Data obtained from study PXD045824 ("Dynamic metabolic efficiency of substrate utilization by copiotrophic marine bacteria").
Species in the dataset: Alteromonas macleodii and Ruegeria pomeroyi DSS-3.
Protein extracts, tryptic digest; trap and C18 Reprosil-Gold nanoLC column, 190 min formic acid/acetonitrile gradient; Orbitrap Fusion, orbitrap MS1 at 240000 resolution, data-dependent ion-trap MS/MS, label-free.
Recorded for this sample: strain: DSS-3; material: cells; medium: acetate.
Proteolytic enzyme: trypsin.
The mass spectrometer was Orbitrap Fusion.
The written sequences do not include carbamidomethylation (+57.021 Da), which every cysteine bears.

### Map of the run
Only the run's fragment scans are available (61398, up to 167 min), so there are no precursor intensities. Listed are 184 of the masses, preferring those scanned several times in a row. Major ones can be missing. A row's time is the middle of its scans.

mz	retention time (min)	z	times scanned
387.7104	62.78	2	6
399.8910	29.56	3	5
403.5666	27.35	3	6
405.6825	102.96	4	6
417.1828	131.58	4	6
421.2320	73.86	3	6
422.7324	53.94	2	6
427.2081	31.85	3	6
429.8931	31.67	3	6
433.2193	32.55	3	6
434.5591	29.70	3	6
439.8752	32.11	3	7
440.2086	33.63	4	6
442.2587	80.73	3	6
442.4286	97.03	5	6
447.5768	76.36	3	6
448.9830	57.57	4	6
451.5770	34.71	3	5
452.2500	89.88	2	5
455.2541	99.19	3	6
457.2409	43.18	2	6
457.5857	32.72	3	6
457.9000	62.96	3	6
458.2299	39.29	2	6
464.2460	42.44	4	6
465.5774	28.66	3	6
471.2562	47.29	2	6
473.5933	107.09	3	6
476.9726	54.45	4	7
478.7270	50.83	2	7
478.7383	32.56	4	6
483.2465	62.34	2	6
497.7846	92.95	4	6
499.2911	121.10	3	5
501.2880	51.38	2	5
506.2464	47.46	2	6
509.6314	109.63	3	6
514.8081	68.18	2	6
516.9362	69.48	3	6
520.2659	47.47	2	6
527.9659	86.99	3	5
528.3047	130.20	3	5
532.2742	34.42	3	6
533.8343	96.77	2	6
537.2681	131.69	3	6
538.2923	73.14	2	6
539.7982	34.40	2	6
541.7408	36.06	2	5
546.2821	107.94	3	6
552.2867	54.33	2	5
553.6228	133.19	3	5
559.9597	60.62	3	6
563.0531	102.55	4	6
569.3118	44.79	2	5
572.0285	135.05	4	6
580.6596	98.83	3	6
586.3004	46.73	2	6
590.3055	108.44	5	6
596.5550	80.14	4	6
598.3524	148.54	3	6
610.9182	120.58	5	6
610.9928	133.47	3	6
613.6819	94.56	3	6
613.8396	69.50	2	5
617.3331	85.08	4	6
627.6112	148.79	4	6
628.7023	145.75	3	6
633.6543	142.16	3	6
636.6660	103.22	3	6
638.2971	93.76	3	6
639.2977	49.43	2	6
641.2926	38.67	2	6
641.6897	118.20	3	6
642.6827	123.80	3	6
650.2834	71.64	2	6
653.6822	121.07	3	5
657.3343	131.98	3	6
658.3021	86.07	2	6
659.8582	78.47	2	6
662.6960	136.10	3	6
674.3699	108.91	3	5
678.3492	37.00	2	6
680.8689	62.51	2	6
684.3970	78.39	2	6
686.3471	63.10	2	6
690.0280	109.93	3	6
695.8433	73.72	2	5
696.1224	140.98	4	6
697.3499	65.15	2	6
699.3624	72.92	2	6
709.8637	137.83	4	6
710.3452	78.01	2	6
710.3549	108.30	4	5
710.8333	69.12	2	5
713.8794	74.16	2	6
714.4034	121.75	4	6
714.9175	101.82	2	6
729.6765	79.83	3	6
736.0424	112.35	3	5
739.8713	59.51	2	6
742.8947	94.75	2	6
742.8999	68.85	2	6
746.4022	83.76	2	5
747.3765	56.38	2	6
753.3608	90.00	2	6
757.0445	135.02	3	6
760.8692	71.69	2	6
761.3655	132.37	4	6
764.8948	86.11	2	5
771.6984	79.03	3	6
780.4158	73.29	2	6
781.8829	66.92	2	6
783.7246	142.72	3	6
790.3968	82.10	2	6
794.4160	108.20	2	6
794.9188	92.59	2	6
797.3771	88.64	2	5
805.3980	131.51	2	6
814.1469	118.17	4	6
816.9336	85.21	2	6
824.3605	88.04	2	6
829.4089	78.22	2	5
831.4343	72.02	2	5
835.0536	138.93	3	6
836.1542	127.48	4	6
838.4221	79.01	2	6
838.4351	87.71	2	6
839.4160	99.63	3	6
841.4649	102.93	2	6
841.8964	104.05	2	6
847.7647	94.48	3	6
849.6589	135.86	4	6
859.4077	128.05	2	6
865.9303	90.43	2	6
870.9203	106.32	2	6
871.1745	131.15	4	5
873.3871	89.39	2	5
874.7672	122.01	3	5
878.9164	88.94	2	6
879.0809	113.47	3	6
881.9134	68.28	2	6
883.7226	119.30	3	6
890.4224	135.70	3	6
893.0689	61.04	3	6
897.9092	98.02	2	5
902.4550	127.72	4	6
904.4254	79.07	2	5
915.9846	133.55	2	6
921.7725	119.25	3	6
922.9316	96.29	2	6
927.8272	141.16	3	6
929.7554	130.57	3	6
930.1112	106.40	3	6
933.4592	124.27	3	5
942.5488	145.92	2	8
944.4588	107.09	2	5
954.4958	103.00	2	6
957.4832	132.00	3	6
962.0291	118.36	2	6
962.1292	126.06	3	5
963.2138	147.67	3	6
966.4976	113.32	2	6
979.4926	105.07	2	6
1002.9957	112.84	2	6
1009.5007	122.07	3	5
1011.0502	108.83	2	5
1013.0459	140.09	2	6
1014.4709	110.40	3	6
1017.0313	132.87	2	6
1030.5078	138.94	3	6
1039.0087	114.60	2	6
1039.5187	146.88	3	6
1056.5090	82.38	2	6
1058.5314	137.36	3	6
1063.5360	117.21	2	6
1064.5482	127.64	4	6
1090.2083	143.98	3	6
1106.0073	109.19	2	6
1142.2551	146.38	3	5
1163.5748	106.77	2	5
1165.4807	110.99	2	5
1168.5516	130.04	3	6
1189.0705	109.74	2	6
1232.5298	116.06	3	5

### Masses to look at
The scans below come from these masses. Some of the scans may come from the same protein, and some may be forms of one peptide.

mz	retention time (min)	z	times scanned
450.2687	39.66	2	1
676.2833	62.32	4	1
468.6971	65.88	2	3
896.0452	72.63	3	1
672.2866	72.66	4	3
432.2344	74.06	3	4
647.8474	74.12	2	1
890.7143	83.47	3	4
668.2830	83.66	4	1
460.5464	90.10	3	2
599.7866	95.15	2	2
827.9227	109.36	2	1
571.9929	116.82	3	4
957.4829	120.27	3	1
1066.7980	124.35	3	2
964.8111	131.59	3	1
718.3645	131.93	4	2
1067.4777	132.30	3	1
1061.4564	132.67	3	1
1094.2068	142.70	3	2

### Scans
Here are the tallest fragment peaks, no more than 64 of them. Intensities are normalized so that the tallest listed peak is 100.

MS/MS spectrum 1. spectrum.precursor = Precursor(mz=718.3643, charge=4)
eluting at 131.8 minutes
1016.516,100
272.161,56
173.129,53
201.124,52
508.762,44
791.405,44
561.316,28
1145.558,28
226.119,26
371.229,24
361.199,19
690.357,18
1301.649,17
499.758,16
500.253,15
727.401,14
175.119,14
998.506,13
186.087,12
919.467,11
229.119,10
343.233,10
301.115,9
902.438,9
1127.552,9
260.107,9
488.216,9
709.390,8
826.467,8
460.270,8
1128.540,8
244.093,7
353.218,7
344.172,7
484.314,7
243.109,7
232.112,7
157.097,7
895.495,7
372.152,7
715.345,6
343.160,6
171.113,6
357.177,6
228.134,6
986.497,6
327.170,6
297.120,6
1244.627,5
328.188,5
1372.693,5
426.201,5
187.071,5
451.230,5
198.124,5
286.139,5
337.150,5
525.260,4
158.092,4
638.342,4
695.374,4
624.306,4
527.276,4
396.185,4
Leading candidate: SLAVLDGAVCVLDANAGVEPQTETVWR
Confidence: secure, 99%
Assigned peaks:
y(1)	175.119
y(2)	361.199
y(3)	460.270
y(4)	561.316
y(5)	690.357
y(6)	791.405
y(7)	919.467
y(8)	1016.516
y(8)++	508.762
y(9)	1145.558
y(10)	1244.627
y(11)	1301.649
y(12)	1372.693
b(2)	201.124
b(3)	272.161
b(4)	371.229
b(5)	484.314
b(8)	727.401
b(9)	826.467
b(10)	986.497
y(1)-NH3	158.092
y(2)-NH3	344.172
y(7)-NH3	902.438
y(7)-H2O++	451.230
y(8)-H2O	998.506
y(8)-H2O++	499.758
y(8)-NH3++	500.253
y(9)-H2O	1127.552
y(9)-NH3	1128.540
b(4)-H2O	353.218
b(8)-H2O	709.390
a(2)	173.129
a(4)	343.233
internal-GV	157.097
internal-AV	171.113
internal-AN	186.087
internal-DA	187.071
internal-PQ-CO	198.124
internal-PQ	226.119
internal-GAV	228.134
internal-LD	229.119
internal-VC-CO	232.112
internal-NAG	243.109
internal-DGA	244.093
internal-VC	260.107
internal-LDG	286.139
internal-DAN	301.115
internal-VLD	328.188
internal-DGAV	343.160
internal-LDGA	357.177
internal-DANA	372.152
internal-CVLD	488.216

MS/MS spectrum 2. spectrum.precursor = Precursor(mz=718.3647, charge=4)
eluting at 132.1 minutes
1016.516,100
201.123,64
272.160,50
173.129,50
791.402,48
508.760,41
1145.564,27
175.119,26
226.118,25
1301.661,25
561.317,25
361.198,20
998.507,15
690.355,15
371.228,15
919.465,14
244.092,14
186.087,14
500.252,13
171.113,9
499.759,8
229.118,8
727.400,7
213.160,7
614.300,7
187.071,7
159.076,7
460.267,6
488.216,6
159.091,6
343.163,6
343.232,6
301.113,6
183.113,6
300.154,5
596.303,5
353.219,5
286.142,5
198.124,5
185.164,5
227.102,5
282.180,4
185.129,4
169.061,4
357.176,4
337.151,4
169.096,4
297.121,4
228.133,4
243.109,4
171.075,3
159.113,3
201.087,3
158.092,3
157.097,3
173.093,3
Same precursor as scan 1 and at about the same time. Recurring here: that scan's y(3), y(4), y(5), y(6), y(7), y(8), y(8)++ and y(9).
Leading candidate: SLAVLDGAVCVLDANAGVEPQTETVWR
Confidence: secure, 99%
Assigned peaks:
y(1)	175.119
y(2)	361.198
y(3)	460.267
y(4)	561.317
y(5)	690.355
y(6)	791.402
y(7)	919.465
y(8)	1016.516
y(8)++	508.760
y(9)	1145.564
b(2)	201.123
b(3)	272.160
b(4)	371.228
b(8)	727.400
y(1)-NH3	158.092
y(8)-H2O	998.507
y(8)-H2O++	499.759
y(8)-NH3++	500.252
y(10)-NH3++	614.300
b(2)-H2O	183.113
b(4)-H2O	353.219
a(2)	173.129
a(4)	343.232
internal-GV	157.097
internal-DA-CO	159.076
internal-AV	171.113
internal-LA	185.129
internal-VL-CO	185.164
internal-AN	186.087
internal-DA	187.071
internal-PQ-CO	198.124
internal-VL	213.160
internal-PQ	226.118
internal-EP	227.102
internal-GAV	228.133
internal-LD	229.118
internal-NAG	243.109
internal-DGA	244.092
internal-LDG	286.142
internal-LDA	300.154
internal-DAN	301.113
internal-DGAV	343.163
internal-LDGA	357.176
internal-CVLD	488.216
immonium W	159.091

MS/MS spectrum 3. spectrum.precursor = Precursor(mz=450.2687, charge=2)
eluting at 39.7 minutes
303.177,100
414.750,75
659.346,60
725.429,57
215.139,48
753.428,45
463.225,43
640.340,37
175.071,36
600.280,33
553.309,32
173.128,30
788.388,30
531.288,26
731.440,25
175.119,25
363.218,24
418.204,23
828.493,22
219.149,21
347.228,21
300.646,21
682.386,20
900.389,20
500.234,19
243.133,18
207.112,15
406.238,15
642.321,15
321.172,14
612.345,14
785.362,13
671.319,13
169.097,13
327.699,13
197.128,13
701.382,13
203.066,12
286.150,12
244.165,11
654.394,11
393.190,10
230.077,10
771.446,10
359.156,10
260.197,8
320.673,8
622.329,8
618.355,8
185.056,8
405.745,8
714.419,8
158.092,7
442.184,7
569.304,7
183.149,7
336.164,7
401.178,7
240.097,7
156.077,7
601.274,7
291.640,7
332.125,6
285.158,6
Leading candidate: APIRDSLK
Confidence: secure, 99%
Assigned peaks:
y(2)	260.197
y(3)	347.228
y(5)	618.355
y(6)	731.440
y(7)	828.493
y(7)++	414.750
b(2)	169.097
b(5)	553.309
b(6)	640.340
b(6)++	320.673
b(7)	753.428
y(6)-NH3	714.419
y(7)-H2O++	405.745
y(7)-NH3++	406.238
b(6)-H2O	622.329
a(6)	612.345
a(7)	725.429
internal-PIRDS	569.304
internal-PIRDSL	682.386
Another precursor seems to contribute: DSFVDNAHSNSR/3 at m/z 450.20, with y(1) 175.119, b(2) 203.066, y(4) 463.225, y(5) 600.280, y(6) 671.319, y(7) 785.362, y(8) 900.389

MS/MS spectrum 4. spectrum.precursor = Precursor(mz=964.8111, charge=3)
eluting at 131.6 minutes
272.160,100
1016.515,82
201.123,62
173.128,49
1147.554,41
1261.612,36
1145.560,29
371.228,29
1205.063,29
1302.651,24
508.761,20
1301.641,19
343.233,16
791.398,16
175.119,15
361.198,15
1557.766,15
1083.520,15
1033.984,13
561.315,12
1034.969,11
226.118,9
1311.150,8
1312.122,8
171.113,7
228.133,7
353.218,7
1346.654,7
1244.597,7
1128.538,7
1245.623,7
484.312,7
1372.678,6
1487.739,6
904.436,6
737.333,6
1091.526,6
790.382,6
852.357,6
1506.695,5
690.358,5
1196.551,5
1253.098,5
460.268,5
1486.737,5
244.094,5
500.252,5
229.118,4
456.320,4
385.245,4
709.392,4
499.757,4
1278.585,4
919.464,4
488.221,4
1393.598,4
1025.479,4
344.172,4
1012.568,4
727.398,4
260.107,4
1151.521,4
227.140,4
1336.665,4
Relative to scan 2, this peptide measures about 21.98 Da heavier. The peaks in common include scan 2's y(3), y(4), y(5), y(6), y(7), y(8), y(8)++ and y(9).
Leading candidate: SLAVLDGAVCVLDANAGVEPQTETVWR and a sodium ion in place of a proton (+21.982 Da), position not fixed by the fragments
Confidence: probable, 90%
Assigned peaks:
y(1)	175.119
y(2)	361.198
y(3)	460.268
y(4)	561.315
y(5)	690.358
y(6)	791.398
y(7)	919.464
y(8)	1016.515
y(8)++	508.761
y(9)	1145.560
y(11)	1301.641
y(12)	1372.678
y(13)	1486.737
y(14)	1557.766
y(16)++	904.436
y(18)++	1033.984
y(19)++	1083.520
y(21)++	1147.554
y(22)++	1205.063
y(23)++	1261.612
y(24)++	1311.150
y(25)++	1346.654
b(2)	201.123
b(3)	272.160
b(4)	371.228
b(5)	484.312
b(8)	727.398
y(2)-NH3	344.172
y(8)-H2O++	499.757
y(8)-NH3++	500.252
y(9)-NH3	1128.538
y(18)-NH3++	1025.479
y(22)-NH3++	1196.551
y(23)-NH3++	1253.098
b(4)-H2O	353.218
b(8)-H2O	709.392
a(2)	173.128
a(4)	343.233
a(5)	456.320
internal-AV	171.113
internal-PQ	226.118
internal-GAV	228.133
internal-LD	229.118
internal-DGA	244.094
internal-VC	260.107
y(11) isotope	1302.651
y(13) isotope	1487.739

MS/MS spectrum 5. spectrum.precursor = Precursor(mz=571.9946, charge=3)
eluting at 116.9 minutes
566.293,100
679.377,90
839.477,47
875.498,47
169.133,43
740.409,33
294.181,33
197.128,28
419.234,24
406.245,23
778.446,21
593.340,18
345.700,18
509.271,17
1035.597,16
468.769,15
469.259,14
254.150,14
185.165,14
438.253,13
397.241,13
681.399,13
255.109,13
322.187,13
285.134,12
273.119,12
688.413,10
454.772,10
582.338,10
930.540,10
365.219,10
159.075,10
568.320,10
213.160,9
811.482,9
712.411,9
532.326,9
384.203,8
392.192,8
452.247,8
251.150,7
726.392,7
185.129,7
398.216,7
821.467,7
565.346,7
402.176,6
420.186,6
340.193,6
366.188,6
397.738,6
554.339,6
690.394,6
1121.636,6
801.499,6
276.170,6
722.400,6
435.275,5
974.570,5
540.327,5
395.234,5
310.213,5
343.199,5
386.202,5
Leading candidate: GTLALHFVPVLGGSAFK
Confidence: secure, 99%
Assigned peaks:
y(2)	294.181
y(3)	365.219
y(4)	452.247
y(5)	509.271
y(6)	566.293
y(7)	679.377
y(7)++	340.193
y(8)	778.446
y(9)	875.498
y(9)++	438.253
y(10)	974.570
y(11)	1121.636
b(2)	159.075
b(4)	343.199
b(6)	593.340
b(7)	740.409
b(8)	839.477
b(9)++	468.769
b(10)	1035.597
y(2)-H2O	276.170
b(3)-H2O	254.150
b(7)-H2O	722.400
b(8)-H2O	821.467
a(6)	565.346
a(7)	712.411
a(8)	811.482
internal-VP-CO	169.133
internal-LA	185.129
internal-VL-CO	185.165
internal-VP	197.128
internal-VL	213.160
internal-LH	251.150
internal-GGSA	273.119
internal-HF	285.134
internal-PVL	310.213
internal-ALH	322.187
internal-HFV	384.203
internal-LHF	398.216
internal-LALH	435.275
internal-ALHF	469.259

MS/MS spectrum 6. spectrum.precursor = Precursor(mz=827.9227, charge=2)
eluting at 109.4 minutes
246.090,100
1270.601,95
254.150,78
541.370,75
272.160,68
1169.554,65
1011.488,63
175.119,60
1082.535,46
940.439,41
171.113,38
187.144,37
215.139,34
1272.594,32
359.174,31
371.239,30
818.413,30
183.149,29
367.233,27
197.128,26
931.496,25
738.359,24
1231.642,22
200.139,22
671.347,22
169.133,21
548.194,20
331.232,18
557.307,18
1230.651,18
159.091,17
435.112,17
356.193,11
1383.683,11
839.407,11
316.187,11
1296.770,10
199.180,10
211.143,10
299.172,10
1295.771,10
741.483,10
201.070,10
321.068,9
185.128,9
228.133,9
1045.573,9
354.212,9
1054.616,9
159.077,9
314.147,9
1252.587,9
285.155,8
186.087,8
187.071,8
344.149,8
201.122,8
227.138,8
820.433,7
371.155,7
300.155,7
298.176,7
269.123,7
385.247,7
Leading candidate: GITITSAATTTFWER
Confidence: secure, 99%
Assigned peaks:
y(1)	175.119
y(5)	738.359
y(6)	839.407
y(7)	940.439
y(8)	1011.488
y(9)	1082.535
y(10)	1169.554
y(11)	1270.601
y(12)	1383.683
b(2)	171.113
b(3)	272.160
b(4)	385.247
y(11)-H2O	1252.587
b(3)-H2O	254.150
b(4)-H2O	367.233
internal-SA	159.077
internal-IT-CO	187.144
internal-IT-H2O	197.128
internal-IT	215.139
internal-TIT-H2O	298.176
internal-TIT	316.187
immonium W	159.091
Another precursor seems to contribute: MNIAGLNAQTVPILAK/2 at m/z 827.47, with b(2) 246.090, y(3) 331.232, b(3) 359.174, y(5) 541.370, y(7) 741.483, y(13) 1295.771

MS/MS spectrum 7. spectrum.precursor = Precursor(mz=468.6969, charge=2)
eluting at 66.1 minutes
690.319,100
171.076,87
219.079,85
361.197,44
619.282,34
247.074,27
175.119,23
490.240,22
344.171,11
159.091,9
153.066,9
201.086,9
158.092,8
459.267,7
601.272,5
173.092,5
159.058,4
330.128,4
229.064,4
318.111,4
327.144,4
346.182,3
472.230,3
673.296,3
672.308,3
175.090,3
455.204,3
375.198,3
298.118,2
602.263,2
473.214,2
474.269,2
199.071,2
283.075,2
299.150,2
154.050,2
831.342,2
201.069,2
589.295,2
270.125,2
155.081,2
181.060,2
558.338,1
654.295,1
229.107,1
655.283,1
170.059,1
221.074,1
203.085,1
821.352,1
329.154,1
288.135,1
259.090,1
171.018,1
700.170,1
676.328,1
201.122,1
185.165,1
Leading candidate: DMAEEWR
Confidence: secure, 99%
Assigned peaks:
y(1)	175.119
y(2)	361.197
y(3)	490.240
y(4)	619.282
y(5)	690.319
y(6)	821.352
b(2)	247.074
b(3)	318.111
y(1)-NH3	158.092
y(2)-NH3	344.171
y(3)-H2O	472.230
y(3)-NH3	473.214
y(4)-H2O	601.272
y(5)-H2O	672.308
y(5)-NH3	673.296
b(2)-H2O	229.064
a(2)	219.079
internal-AE-CO	173.092
internal-MA-CO	175.090
internal-AE	201.086
internal-MA	203.085
internal-EE	259.090
internal-AEE	330.128
immonium W	159.091

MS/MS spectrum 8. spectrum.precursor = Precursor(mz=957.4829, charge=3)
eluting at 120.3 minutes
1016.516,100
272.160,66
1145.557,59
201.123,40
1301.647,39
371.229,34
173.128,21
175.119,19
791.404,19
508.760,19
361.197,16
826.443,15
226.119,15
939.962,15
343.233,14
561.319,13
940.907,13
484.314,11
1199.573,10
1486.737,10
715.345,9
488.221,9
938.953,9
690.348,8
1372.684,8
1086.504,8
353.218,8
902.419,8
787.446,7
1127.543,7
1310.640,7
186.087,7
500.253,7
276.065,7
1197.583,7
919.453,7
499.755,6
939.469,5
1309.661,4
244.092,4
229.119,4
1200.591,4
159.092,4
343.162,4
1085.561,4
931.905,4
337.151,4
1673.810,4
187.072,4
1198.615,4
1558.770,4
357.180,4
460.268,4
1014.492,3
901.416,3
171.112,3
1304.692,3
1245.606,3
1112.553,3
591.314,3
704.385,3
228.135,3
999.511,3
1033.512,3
The same neutral mass as scan 1, in a different charge state, but 12 min earlier. Shared peaks include that scan's y(5), y(6), y(7), y(8), y(8)++, y(9), y(11) and y(12).
Leading candidate: SLAVLDGAVCVLDANAGVEPQTETVWR
Confidence: secure, 98%
Assigned peaks:
y(1)	175.119
y(2)	361.197
y(3)	460.268
y(4)	561.319
y(5)	690.348
y(6)	791.404
y(7)	919.453
y(8)	1016.516
y(8)++	508.760
y(9)	1145.557
y(11)	1301.647
y(12)	1372.684
y(13)	1486.737
b(2)	201.123
b(3)	272.160
b(4)	371.229
b(5)	484.314
b(11)	1085.561
y(8)-H2O++	499.755
y(8)-NH3++	500.253
y(9)-H2O	1127.543
b(4)-H2O	353.218
a(2)	173.128
a(4)	343.233
internal-AV	171.112
internal-AN	186.087
internal-DA	187.072
internal-PQ	226.119
internal-GAV	228.135
internal-LD	229.119
internal-DGA	244.092
internal-DGAV	343.162
immonium W	159.092

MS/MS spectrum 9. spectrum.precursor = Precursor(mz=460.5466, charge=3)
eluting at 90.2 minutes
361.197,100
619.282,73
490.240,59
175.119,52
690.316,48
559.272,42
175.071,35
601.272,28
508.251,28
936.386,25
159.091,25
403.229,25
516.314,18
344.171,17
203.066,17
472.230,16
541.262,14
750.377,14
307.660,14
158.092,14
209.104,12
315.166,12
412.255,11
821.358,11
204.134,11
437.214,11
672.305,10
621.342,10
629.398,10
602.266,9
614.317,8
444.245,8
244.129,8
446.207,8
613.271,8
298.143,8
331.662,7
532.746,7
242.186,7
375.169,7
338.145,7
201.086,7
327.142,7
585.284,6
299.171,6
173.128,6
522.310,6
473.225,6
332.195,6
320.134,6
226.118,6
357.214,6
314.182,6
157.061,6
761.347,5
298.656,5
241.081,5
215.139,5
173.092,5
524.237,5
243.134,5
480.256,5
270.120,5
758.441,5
Relative to scan 7, this peptide measures about 443.24 Da heavier. Shared peaks include that scan's y(1), y(2), y(3), y(4) and y(6). Shifted by that mass: scan 7's b(2) to 690.316 (b(6) here), b(3) to 761.347 (b(7) here).
Leading candidate: DSLKDMAEEWR
Confidence: secure, 99%
Assigned peaks:
y(1)	175.119
y(2)	361.197
y(3)	490.240
y(4)	619.282
y(6)	821.358
y(7)	936.386
y(8)++	532.746
b(2)	203.066
b(4)	444.245
b(5)	559.272
b(6)	690.316
b(7)	761.347
y(1)-NH3	158.092
y(2)-NH3	344.171
y(3)-H2O	472.230
y(4)-H2O	601.272
b(5)-H2O	541.262
b(6)-H2O	672.305
a(2)	175.071
internal-AE-CO	173.092
internal-AE	201.086
internal-LK	242.186
internal-KD	244.129
internal-LKD	357.214
internal-KDM	375.169
internal-KDMA	446.207
immonium W	159.091

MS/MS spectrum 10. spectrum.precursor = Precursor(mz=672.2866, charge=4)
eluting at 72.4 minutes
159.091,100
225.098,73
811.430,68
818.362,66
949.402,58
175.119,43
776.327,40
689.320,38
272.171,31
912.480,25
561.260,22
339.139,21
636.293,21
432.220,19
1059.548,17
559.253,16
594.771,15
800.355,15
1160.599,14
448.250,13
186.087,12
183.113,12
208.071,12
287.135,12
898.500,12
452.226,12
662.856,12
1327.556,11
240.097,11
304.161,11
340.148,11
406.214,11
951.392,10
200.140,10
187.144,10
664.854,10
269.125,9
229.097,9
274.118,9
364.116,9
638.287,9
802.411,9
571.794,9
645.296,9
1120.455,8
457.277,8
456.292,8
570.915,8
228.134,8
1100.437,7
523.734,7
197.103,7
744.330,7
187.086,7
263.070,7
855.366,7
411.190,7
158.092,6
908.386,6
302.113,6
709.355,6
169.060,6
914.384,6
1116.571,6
Leading candidate: SHNIGEVHDGAATM(+15.99)DWMEQEQER
Confidence: secure, 99%
Assigned peaks:
y(1)	175.119
y(2)	304.161
y(3)	432.220
y(4)	561.260
y(5)	689.320
y(6)	818.362
y(7)	949.402
b(2)	225.098
b(3)	339.139
b(4)	452.226
b(6)	638.287
b(10)++	523.734
b(11)++	559.253
b(12)++	594.771
b(13)++	645.296
b(15)++	776.327
y(1)-NH3	158.092
y(2)-NH3	287.135
y(6)-H2O	800.355
b(13)-H2O++	636.293
a(2)	197.103
internal-NI-CO	200.140
internal-NI	228.134
internal-M(+15.99)D	263.070
internal-DW-CO	274.118
internal-DW	302.113
internal-TM(+15.99)D	364.116
immonium W	159.091

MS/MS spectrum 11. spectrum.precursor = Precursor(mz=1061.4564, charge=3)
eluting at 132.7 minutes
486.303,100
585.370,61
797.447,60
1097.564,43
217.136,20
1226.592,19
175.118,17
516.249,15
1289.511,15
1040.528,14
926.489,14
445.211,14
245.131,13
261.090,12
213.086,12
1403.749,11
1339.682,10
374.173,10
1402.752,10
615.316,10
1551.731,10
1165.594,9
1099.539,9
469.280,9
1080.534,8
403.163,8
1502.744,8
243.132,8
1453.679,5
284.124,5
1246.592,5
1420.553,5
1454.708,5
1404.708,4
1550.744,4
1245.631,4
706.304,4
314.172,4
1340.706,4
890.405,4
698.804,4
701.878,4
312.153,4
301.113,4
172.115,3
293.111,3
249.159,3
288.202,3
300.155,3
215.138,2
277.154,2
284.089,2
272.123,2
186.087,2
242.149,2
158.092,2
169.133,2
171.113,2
Leading candidate: MIEAAVEEDDDAMMEYLEGNEPDVPTLR
Confidence: probable, 90%
Assigned peaks:
y(1)	175.118
y(2)	288.202
y(4)	486.303
y(5)	585.370
y(7)	797.447
y(8)	926.489
y(9)	1040.528
y(10)	1097.564
y(11)	1226.592
y(12)	1339.682
y(13)	1502.744
b(2)	245.131
b(3)	374.173
b(4)	445.211
b(5)	516.249
b(6)	615.316
b(12)	1289.511
b(13)	1420.553
y(1)-NH3	158.092
y(4)-NH3	469.280
y(10)-NH3	1080.534
a(2)	217.136
internal-AV	171.113
internal-PD	213.086
internal-TL	215.138
internal-AAV	242.149
internal-IE	243.132
internal-YL-CO	249.159
internal-ME	261.090
internal-EAA	272.123
internal-YL	277.154
internal-EY	293.111
internal-AVE	300.155
internal-EGN	301.113
internal-PDV	312.153
internal-IEA	314.172

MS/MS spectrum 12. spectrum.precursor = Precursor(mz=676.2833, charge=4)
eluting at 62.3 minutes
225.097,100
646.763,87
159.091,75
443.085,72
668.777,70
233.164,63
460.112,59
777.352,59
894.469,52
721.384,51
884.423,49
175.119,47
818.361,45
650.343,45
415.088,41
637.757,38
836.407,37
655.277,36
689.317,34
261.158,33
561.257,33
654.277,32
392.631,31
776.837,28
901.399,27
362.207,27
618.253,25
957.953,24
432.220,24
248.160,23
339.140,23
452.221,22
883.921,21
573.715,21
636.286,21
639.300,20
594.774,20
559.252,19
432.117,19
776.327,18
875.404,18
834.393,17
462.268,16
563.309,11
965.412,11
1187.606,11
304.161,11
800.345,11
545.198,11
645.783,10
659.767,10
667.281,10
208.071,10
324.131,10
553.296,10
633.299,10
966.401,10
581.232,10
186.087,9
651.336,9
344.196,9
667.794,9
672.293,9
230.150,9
Compared with scan 10, this peptide measures about 15.99 Da heavier. The peaks in common include that scan's b(12)++, b(15)++, y(1), y(2), y(3), y(4), y(5) and y(6).
Leading candidate: SHNIGEVHDGAATM(+15.99)DWM(+15.99)EQEQER
Confidence: secure, 98%
Assigned peaks:
y(1)	175.119
y(2)	304.161
y(3)	432.220
y(4)	561.257
y(5)	689.317
y(6)	818.361
b(2)	225.097
b(3)	339.140
b(4)	452.221
b(11)++	559.252
b(12)++	594.774
b(15)++	776.327
y(5)-NH3	672.293
y(6)-H2O	800.345
y(7)-CH4SO	901.399
b(13)-H2O++	636.286
immonium W	159.091

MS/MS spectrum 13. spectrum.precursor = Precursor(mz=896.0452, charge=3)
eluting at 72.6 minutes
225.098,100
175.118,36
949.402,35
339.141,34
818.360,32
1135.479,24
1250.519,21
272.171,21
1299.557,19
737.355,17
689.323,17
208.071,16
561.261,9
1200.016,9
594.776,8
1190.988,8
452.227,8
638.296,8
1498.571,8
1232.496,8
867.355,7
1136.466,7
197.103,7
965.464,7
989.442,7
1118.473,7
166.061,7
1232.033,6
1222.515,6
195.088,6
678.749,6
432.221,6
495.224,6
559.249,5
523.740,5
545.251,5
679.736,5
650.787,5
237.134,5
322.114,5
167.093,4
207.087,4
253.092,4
The same neutral mass as scan 10, in a different charge state and at about the same time. Shared peaks include that scan's b(11)++, b(12)++, y(1), y(3), y(4), y(5), y(6) and y(7).
Leading candidate: SHNIGEVHDGAATM(+15.99)DWMEQEQER
Confidence: secure, 99%
Assigned peaks:
y(1)	175.118
y(3)	432.221
y(4)	561.261
y(5)	689.323
y(6)	818.360
y(7)	949.402
y(8)	1135.479
y(9)	1250.519
y(11)	1498.571
b(2)	225.098
b(3)	339.141
b(4)	452.227
b(6)	638.296
b(7)	737.355
b(9)	989.442
b(9)++	495.224
b(10)++	523.740
b(11)++	559.249
b(12)++	594.776
y(9)-H2O	1232.496
y(21)-H2O++	1222.515
b(2)-H2O	207.087
b(3)-NH3	322.114
a(2)	197.103
internal-VH	237.134
internal-HD	253.092

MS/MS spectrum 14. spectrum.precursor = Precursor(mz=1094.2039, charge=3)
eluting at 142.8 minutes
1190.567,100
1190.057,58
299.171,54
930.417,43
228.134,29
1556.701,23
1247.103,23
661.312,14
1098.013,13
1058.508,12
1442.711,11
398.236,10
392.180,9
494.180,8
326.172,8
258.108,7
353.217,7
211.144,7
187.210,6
Leading candidate: LNAVIDYLPSPLDVVDYMGFKPGDEEEVR
Confidence: probable, 90%
Assigned peaks:
y(5)	661.312
y(8)	930.417
y(9)	1058.508
y(13)	1556.701
y(19)++	1098.013
y(21)++	1190.057
b(2)	228.134
b(3)	299.171
b(4)	398.236
internal-LP	211.144
internal-PLD	326.172
internal-IDY	392.180
y(21)++ isotope	1190.567

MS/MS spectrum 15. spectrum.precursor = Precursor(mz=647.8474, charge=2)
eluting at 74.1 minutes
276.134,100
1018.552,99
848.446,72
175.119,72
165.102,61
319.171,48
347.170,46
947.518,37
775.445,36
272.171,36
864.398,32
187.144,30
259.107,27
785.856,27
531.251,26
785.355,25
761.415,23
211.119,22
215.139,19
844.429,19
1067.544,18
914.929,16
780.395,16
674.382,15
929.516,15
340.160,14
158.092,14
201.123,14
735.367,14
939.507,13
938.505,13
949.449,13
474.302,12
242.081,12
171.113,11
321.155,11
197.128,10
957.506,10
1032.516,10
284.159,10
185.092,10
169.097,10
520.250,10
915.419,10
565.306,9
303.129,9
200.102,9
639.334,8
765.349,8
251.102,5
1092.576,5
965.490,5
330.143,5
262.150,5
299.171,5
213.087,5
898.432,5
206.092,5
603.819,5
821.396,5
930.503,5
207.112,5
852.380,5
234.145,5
Leading candidate: AREYPLNLYR
Confidence: secure, 99%
Assigned peaks:
y(1)	175.119
y(4)	565.306
y(6)	775.445
y(7)	938.505
y(8)	1067.544
b(4)	520.250
b(7)	844.429
b(8)	957.506
y(1)-NH3	158.092
y(2)-NH3	321.155
y(9)-NH3++	603.819
b(2)-NH3	211.119
b(3)-NH3	340.160
b(8)-H2O	939.507
a(8)	929.516
precursor-NH3++	639.334
Another precursor seems to contribute: FQAVSSAELVSR/2 at m/z 647.34, with y(2) 262.150, b(2) 276.134, b(3) 347.170, y(4) 474.302, y(6) 674.382, y(7) 761.415, y(8) 848.446, y(9) 947.518, y(10) 1018.552

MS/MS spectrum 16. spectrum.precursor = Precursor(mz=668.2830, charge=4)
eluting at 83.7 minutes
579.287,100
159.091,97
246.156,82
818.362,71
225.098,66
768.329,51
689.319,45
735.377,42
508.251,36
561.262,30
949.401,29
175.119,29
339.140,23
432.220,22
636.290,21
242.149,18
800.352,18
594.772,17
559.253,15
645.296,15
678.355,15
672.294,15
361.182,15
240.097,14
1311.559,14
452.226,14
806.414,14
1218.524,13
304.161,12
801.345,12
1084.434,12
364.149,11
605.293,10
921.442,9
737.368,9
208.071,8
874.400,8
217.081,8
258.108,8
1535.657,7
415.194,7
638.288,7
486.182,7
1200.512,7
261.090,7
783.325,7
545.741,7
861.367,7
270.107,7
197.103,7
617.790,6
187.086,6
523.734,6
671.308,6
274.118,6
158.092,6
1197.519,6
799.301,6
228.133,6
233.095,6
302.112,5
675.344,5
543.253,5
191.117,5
Against scan 13, the neutral mass is about 16.01 Da lighter. The peaks in common include scan 13's b(11)++, b(12)++, y(1), y(3), y(4), y(5), y(6) and y(7).
Leading candidate: SHNIGEVHDGAATMDWMEQEQER
Confidence: probable, 90%
Assigned peaks:
y(1)	175.119
y(2)	304.161
y(3)	432.220
y(4)	561.262
y(5)	689.319
y(6)	818.362
y(7)	949.401
b(2)	225.098
b(3)	339.140
b(4)	452.226
b(6)	638.288
b(10)++	523.734
b(11)++	559.253
b(12)++	594.772
b(13)++	645.296
b(15)	1535.657
b(15)++	768.329
b(16)++	861.367
y(1)-NH3	158.092
y(3)-NH3	415.194
y(4)-H2O	543.253
y(5)-H2O	671.308
y(5)-NH3	672.294
y(6)-H2O	800.352
b(13)-H2O++	636.290
a(2)	197.103
internal-NI	228.133
internal-TM	233.095
internal-EQ-H2O	240.097
internal-EQ	258.108
internal-ME	261.090
internal-DW-CO	274.118
internal-DW	302.112
immonium W	159.091

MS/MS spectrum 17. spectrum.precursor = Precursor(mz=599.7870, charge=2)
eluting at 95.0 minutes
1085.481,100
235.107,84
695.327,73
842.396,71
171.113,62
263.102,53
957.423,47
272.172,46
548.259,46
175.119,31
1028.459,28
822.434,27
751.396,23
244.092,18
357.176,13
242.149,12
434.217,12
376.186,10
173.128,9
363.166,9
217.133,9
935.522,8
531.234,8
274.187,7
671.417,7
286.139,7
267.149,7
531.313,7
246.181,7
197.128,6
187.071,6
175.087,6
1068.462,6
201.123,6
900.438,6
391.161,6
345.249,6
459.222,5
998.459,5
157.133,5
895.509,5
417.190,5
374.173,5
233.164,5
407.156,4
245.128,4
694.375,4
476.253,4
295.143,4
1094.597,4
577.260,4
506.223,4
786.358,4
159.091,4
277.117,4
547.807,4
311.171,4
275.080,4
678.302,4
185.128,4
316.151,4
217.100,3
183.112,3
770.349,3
Leading candidate: IGADFFNCVR
Confidence: secure, 99%
Assigned peaks:
y(1)	175.119
y(2)	274.187
y(3)	434.217
y(4)	548.259
y(5)	695.327
y(6)	842.396
y(7)	957.423
y(8)	1028.459
y(9)	1085.481
b(2)	171.113
b(3)	242.149
b(4)	357.176
y(3)-NH3	417.190
y(4)-NH3	531.234
y(5)-NH3	678.302
y(8)-NH3++	506.223
y(9)-NH3	1068.462
internal-AD	187.071
internal-DF-CO	235.107
internal-GAD	244.092
internal-DF	263.102
internal-FF-CO	267.149
internal-NC	275.080
internal-FF	295.143
internal-GADF	391.161

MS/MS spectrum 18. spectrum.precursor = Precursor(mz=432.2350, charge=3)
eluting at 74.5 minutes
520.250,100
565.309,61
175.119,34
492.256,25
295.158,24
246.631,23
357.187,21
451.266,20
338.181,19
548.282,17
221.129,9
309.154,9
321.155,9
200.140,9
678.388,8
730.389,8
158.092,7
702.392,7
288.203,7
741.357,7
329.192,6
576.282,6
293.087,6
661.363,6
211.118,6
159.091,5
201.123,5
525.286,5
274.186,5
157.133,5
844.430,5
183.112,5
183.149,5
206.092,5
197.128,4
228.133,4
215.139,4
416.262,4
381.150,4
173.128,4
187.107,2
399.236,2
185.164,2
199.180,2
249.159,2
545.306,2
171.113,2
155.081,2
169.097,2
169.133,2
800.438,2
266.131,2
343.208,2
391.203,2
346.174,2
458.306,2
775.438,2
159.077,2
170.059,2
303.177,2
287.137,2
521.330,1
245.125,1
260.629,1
The same neutral mass as scan 15, at another charge and at about the same time. The peaks in common include that scan's b(4), b(7), y(1), y(4) and y(6).
Leading candidate: AREYPLNLYR
Confidence: secure, 99%
Assigned peaks:
y(1)	175.119
y(2)	338.181
y(3)	451.266
y(4)	565.309
y(5)	678.388
y(6)	775.438
b(3)	357.187
b(4)	520.250
b(4)++	260.629
b(5)++	309.154
b(6)	730.389
b(7)	844.430
y(1)-NH3	158.092
y(2)-NH3	321.155
y(4)-NH3	548.282
y(5)-NH3	661.363
b(2)-NH3	211.118
a(3)	329.192
a(4)	492.256
a(6)	702.392
internal-LN-CO	200.140
internal-LN	228.133

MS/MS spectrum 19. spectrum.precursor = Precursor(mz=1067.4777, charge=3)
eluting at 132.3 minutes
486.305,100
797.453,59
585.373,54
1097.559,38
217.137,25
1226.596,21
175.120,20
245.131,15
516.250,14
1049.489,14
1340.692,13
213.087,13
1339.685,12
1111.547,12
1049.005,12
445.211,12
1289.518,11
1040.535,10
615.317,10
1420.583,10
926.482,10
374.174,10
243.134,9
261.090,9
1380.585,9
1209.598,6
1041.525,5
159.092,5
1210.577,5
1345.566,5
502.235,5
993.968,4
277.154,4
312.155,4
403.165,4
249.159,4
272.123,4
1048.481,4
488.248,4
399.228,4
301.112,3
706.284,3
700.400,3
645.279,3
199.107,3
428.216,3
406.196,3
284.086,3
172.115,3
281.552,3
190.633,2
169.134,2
Leading candidate: MIEAAVEEDDDAMM(+15.99)EYLEGNEPDVPTLR with an M+2 precursor
Confidence: favoured, 70%
Alternatives: MIEAAVEEDDDAM(+15.99)MEYLEGNEPDVPTLR with an M+2 precursor (outside chance, 20%)
The doubt is over which residue is modified.
Assigned peaks (best match):
y(1)	175.120
y(4)	486.305
y(5)	585.373
y(6)	700.400
y(7)	797.453
y(7)++	399.228
y(9)	1040.535
y(10)	1097.559
y(11)	1226.596
y(12)	1339.685
y(18)++	1048.481
b(2)	245.131
b(3)	374.174
b(4)	445.211
b(5)	516.250
b(6)	615.317
b(12)	1289.518
a(2)	217.137
internal-PT	199.107
internal-PD	213.087
internal-IE	243.134
internal-YL-CO	249.159
internal-EAA	272.123
internal-YL	277.154
internal-EGN	301.112
internal-PDV	312.155
internal-EYL	406.196
y(12) isotope	1340.692

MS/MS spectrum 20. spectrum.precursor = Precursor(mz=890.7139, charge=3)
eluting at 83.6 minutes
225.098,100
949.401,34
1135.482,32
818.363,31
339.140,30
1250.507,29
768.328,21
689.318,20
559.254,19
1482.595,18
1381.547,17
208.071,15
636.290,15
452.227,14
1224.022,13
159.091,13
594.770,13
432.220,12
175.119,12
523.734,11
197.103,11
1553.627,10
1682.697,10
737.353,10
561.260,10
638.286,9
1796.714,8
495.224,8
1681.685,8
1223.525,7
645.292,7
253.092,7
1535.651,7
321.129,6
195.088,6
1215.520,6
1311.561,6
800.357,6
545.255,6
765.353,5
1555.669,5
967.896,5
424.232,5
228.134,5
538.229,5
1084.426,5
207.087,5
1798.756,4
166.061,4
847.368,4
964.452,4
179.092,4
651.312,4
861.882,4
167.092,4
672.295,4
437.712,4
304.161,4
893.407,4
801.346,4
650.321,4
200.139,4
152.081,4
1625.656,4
Same neutral mass as scan 16, at another charge and at about the same time. The peaks in common include scan 16's b(15)++, y(1), y(2), y(3), y(4), y(5), y(6) and y(7).
Leading candidate: SHNIGEVHDGAATMDWMEQEQER
Confidence: secure, 99%
Assigned peaks:
y(1)	175.119
y(2)	304.161
y(3)	432.220
y(4)	561.260
y(5)	689.318
y(6)	818.363
y(7)	949.401
y(8)	1135.482
y(9)	1250.507
y(10)	1381.547
y(11)	1482.595
y(12)	1553.627
y(14)	1681.685
y(15)	1796.714
y(21)++	1223.525
b(2)	225.098
b(3)	339.140
b(4)	452.227
b(6)	638.286
b(7)	737.353
b(8)++	437.712
b(9)++	495.224
b(10)++	523.734
b(11)++	559.254
b(12)++	594.770
b(13)++	645.292
b(15)	1535.651
b(15)++	768.328
y(5)-NH3	672.295
y(6)-H2O	800.357
b(2)-H2O	207.087
b(3)-H2O	321.129
b(13)-H2O++	636.290
a(2)	197.103
a(4)	424.232
internal-NI-CO	200.139
internal-NI	228.134
internal-HD	253.092
immonium W	159.091
y(21)++ isotope	1224.022
y(14) isotope	1682.697

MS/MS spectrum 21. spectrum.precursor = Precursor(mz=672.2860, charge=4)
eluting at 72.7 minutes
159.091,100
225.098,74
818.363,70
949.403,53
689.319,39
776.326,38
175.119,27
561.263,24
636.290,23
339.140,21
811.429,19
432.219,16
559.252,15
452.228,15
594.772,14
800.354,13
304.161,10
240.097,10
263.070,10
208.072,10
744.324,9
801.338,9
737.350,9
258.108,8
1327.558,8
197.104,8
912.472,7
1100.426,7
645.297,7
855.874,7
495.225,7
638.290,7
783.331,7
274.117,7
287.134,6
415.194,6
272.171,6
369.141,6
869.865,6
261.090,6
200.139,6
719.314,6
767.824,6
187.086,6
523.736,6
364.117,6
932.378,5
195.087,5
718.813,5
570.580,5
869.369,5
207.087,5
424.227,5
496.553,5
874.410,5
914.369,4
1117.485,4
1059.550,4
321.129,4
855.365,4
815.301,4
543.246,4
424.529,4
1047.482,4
Same neutral mass as scan 13, at another charge and at about the same time. The peaks in common include scan 13's b(11)++, b(12)++, y(1), y(3), y(4), y(5), y(6) and y(7).
Leading candidate: SHNIGEVHDGAATM(+15.99)DWMEQEQER
Confidence: secure, 99%
Assigned peaks:
y(1)	175.119
y(2)	304.161
y(3)	432.219
y(4)	561.263
y(5)	689.319
y(6)	818.363
y(7)	949.403
y(20)+++	783.331
b(2)	225.098
b(3)	339.140
b(4)	452.228
b(6)	638.290
b(7)	737.350
b(8)	874.410
b(9)++	495.225
b(10)++	523.736
b(11)++	559.252
b(12)++	594.772
b(13)++	645.297
b(14)++	718.813
b(15)++	776.326
b(16)++	869.369
y(2)-NH3	287.134
y(3)-NH3	415.194
y(4)-H2O	543.246
y(6)-H2O	800.354
y(6)-NH3	801.338
y(7)-NH3	932.378
b(2)-H2O	207.087
b(3)-H2O	321.129
b(13)-H2O++	636.290
a(2)	197.104
a(4)	424.227
internal-EQ-H2O	240.097
internal-EQ	258.108
internal-ME	261.090
internal-M(+15.99)D	263.070
internal-TM(+15.99)D	364.117
immonium W	159.091
b(14)++ isotope	719.314
b(16)++ isotope	869.865

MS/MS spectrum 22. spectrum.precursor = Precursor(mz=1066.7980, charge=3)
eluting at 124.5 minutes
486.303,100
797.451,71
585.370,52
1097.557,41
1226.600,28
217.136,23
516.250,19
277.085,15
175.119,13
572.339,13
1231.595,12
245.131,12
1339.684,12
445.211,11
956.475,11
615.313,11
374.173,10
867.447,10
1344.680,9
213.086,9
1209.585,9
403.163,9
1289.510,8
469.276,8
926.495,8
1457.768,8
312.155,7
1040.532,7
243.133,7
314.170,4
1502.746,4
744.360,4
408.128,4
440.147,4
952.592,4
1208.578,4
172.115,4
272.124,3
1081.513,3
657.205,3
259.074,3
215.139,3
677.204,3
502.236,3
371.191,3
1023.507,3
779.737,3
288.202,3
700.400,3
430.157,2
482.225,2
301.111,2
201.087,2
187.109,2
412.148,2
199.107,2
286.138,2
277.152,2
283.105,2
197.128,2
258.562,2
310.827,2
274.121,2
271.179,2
Against scan 11, the neutral mass is about 16.02 Da heavier. Shared peaks include scan 11's y(5), y(7), y(8), y(9), y(10), y(11), y(12) and y(13).
Leading candidate: MIEAAVEEDDDAMM(+15.99)EYLEGNEPDVPTLR
Confidence: uncertain, 55%
Alternatives: MIEAAVEEDDDAM(+15.99)MEYLEGNEPDVPTLR (uncertain, 40%)
The doubt is over which residue is modified.
Assigned peaks (best match):
y(1)	175.119
y(2)	288.202
y(4)	486.303
y(5)	585.370
y(6)	700.400
y(7)	797.451
y(8)	926.495
y(9)	1040.532
y(10)	1097.557
y(11)	1226.600
y(12)	1339.684
y(13)	1502.746
b(2)	245.131
b(3)	374.173
b(4)	445.211
b(5)	516.250
b(6)	615.313
b(7)	744.360
b(12)	1289.510
y(2)-NH3	271.179
y(4)-NH3	469.276
y(9)-NH3	1023.507
y(11)-H2O	1208.578
y(11)-NH3	1209.585
a(2)	217.136
internal-VP	197.128
internal-PT	199.107
internal-EA	201.087
internal-PD	213.086
internal-TL	215.139
internal-IE	243.133
internal-M(+15.99)E-H2O	259.074
internal-EAA	272.124
internal-M(+15.99)E	277.085
internal-YL	277.152
internal-EGN-H2O	283.105
internal-EGN	301.111
internal-PDV	312.155
internal-IEA	314.170
internal-EAAV	371.191
internal-MM(+15.99)E	408.128
internal-EGNE	430.157
internal-M(+15.99)EY	440.147

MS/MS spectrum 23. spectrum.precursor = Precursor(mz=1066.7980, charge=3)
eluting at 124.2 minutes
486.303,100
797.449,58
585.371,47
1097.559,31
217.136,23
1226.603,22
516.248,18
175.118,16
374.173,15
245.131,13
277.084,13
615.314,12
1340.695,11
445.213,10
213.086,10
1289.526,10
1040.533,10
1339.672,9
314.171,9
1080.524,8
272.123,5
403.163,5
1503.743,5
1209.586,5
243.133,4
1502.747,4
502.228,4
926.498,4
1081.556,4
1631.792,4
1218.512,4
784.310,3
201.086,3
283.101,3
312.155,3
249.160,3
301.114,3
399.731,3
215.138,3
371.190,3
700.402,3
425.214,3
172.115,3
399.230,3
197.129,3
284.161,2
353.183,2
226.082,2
Relative to scan 11, this peptide measures about 16.02 Da heavier. The peaks in common include that scan's y(5), y(7), y(8), y(9), y(10), y(11), y(12) and y(13).
Leading candidate: MIEAAVEEDDDAMM(+15.99)EYLEGNEPDVPTLR
Confidence: uncertain, 60%
Alternatives: MIEAAVEEDDDAM(+15.99)MEYLEGNEPDVPTLR (outside chance, 35%)
The doubt is over which residue is modified.
Assigned peaks (best match):
y(1)	175.118
y(4)	486.303
y(5)	585.371
y(6)	700.402
y(7)	797.449
y(7)++	399.230
y(8)	926.498
y(9)	1040.533
y(10)	1097.559
y(11)	1226.603
y(12)	1339.672
y(13)	1502.747
y(14)	1631.792
b(2)	245.131
b(3)	374.173
b(4)	445.213
b(5)	516.248
b(6)	615.314
b(12)	1289.526
y(10)-NH3	1080.524
y(11)-NH3	1209.586
a(2)	217.136
internal-VP	197.129
internal-EA	201.086
internal-PD	213.086
internal-TL	215.138
internal-IE	243.133
internal-EAA	272.123
internal-M(+15.99)E	277.084
internal-EGN-H2O	283.101
internal-EGN	301.114
internal-PDV	312.155
internal-IEA	314.171
internal-EAAV	371.190
y(13) isotope	1503.743

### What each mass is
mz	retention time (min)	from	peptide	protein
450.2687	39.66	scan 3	APIRDSLK	fusA
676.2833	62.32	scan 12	SHNIGEVHDGAATM(+15.99)DWM(+15.99)EQEQER	fusA
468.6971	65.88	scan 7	DMAEEWR	fusA
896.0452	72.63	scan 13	SHNIGEVHDGAATM(+15.99)DWMEQEQER	fusA
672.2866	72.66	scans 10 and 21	SHNIGEVHDGAATM(+15.99)DWMEQEQER	fusA
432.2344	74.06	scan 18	AREYPLNLYR	fusA
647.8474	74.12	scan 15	AREYPLNLYR	fusA
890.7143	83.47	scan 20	SHNIGEVHDGAATMDWMEQEQER	fusA
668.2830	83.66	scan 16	SHNIGEVHDGAATMDWMEQEQER	fusA
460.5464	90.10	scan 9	DSLKDMAEEWR	fusA
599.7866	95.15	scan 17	IGADFFNCVR	fusA
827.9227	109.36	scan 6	GITITSAATTTFWER	fusA
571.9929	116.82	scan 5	GTLALHFVPVLGGSAFK	fusA
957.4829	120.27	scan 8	SLAVLDGAVCVLDANAGVEPQTETVWR	fusA
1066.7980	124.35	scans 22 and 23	MIEAAVEEDDDAMM(+15.99)EYLEGNEPDVPTLR (site uncertain)	fusA
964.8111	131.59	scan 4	SLAVLDGAVCVLDANAGVEPQTETVWR and a sodium ion in place of a proton (+21.982 Da), position not fixed by the fragments	fusA
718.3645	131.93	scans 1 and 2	SLAVLDGAVCVLDANAGVEPQTETVWR	fusA
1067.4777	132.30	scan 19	MIEAAVEEDDDAMM(+15.99)EYLEGNEPDVPTLR with an M+2 precursor (site uncertain)	fusA
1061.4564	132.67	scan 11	MIEAAVEEDDDAMMEYLEGNEPDVPTLR	fusA
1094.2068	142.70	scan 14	LNAVIDYLPSPLDVVDYMGFKPGDEEEVR	fusA

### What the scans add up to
- Scans 1, 2, 3, 4, 5, 6, 7, 8, 9, 10, 11, 12, 13, 14, 15, 16, 17, 18, 19, 20, 21, 22 and 23: 11 peptides of Elongation factor G (fusA, Q5LMR4). These scans cover residues 2-11, 37-74, 106-132, 151-160, 209-223, 226-253, 259-275 and 283-311 of its 705 residues.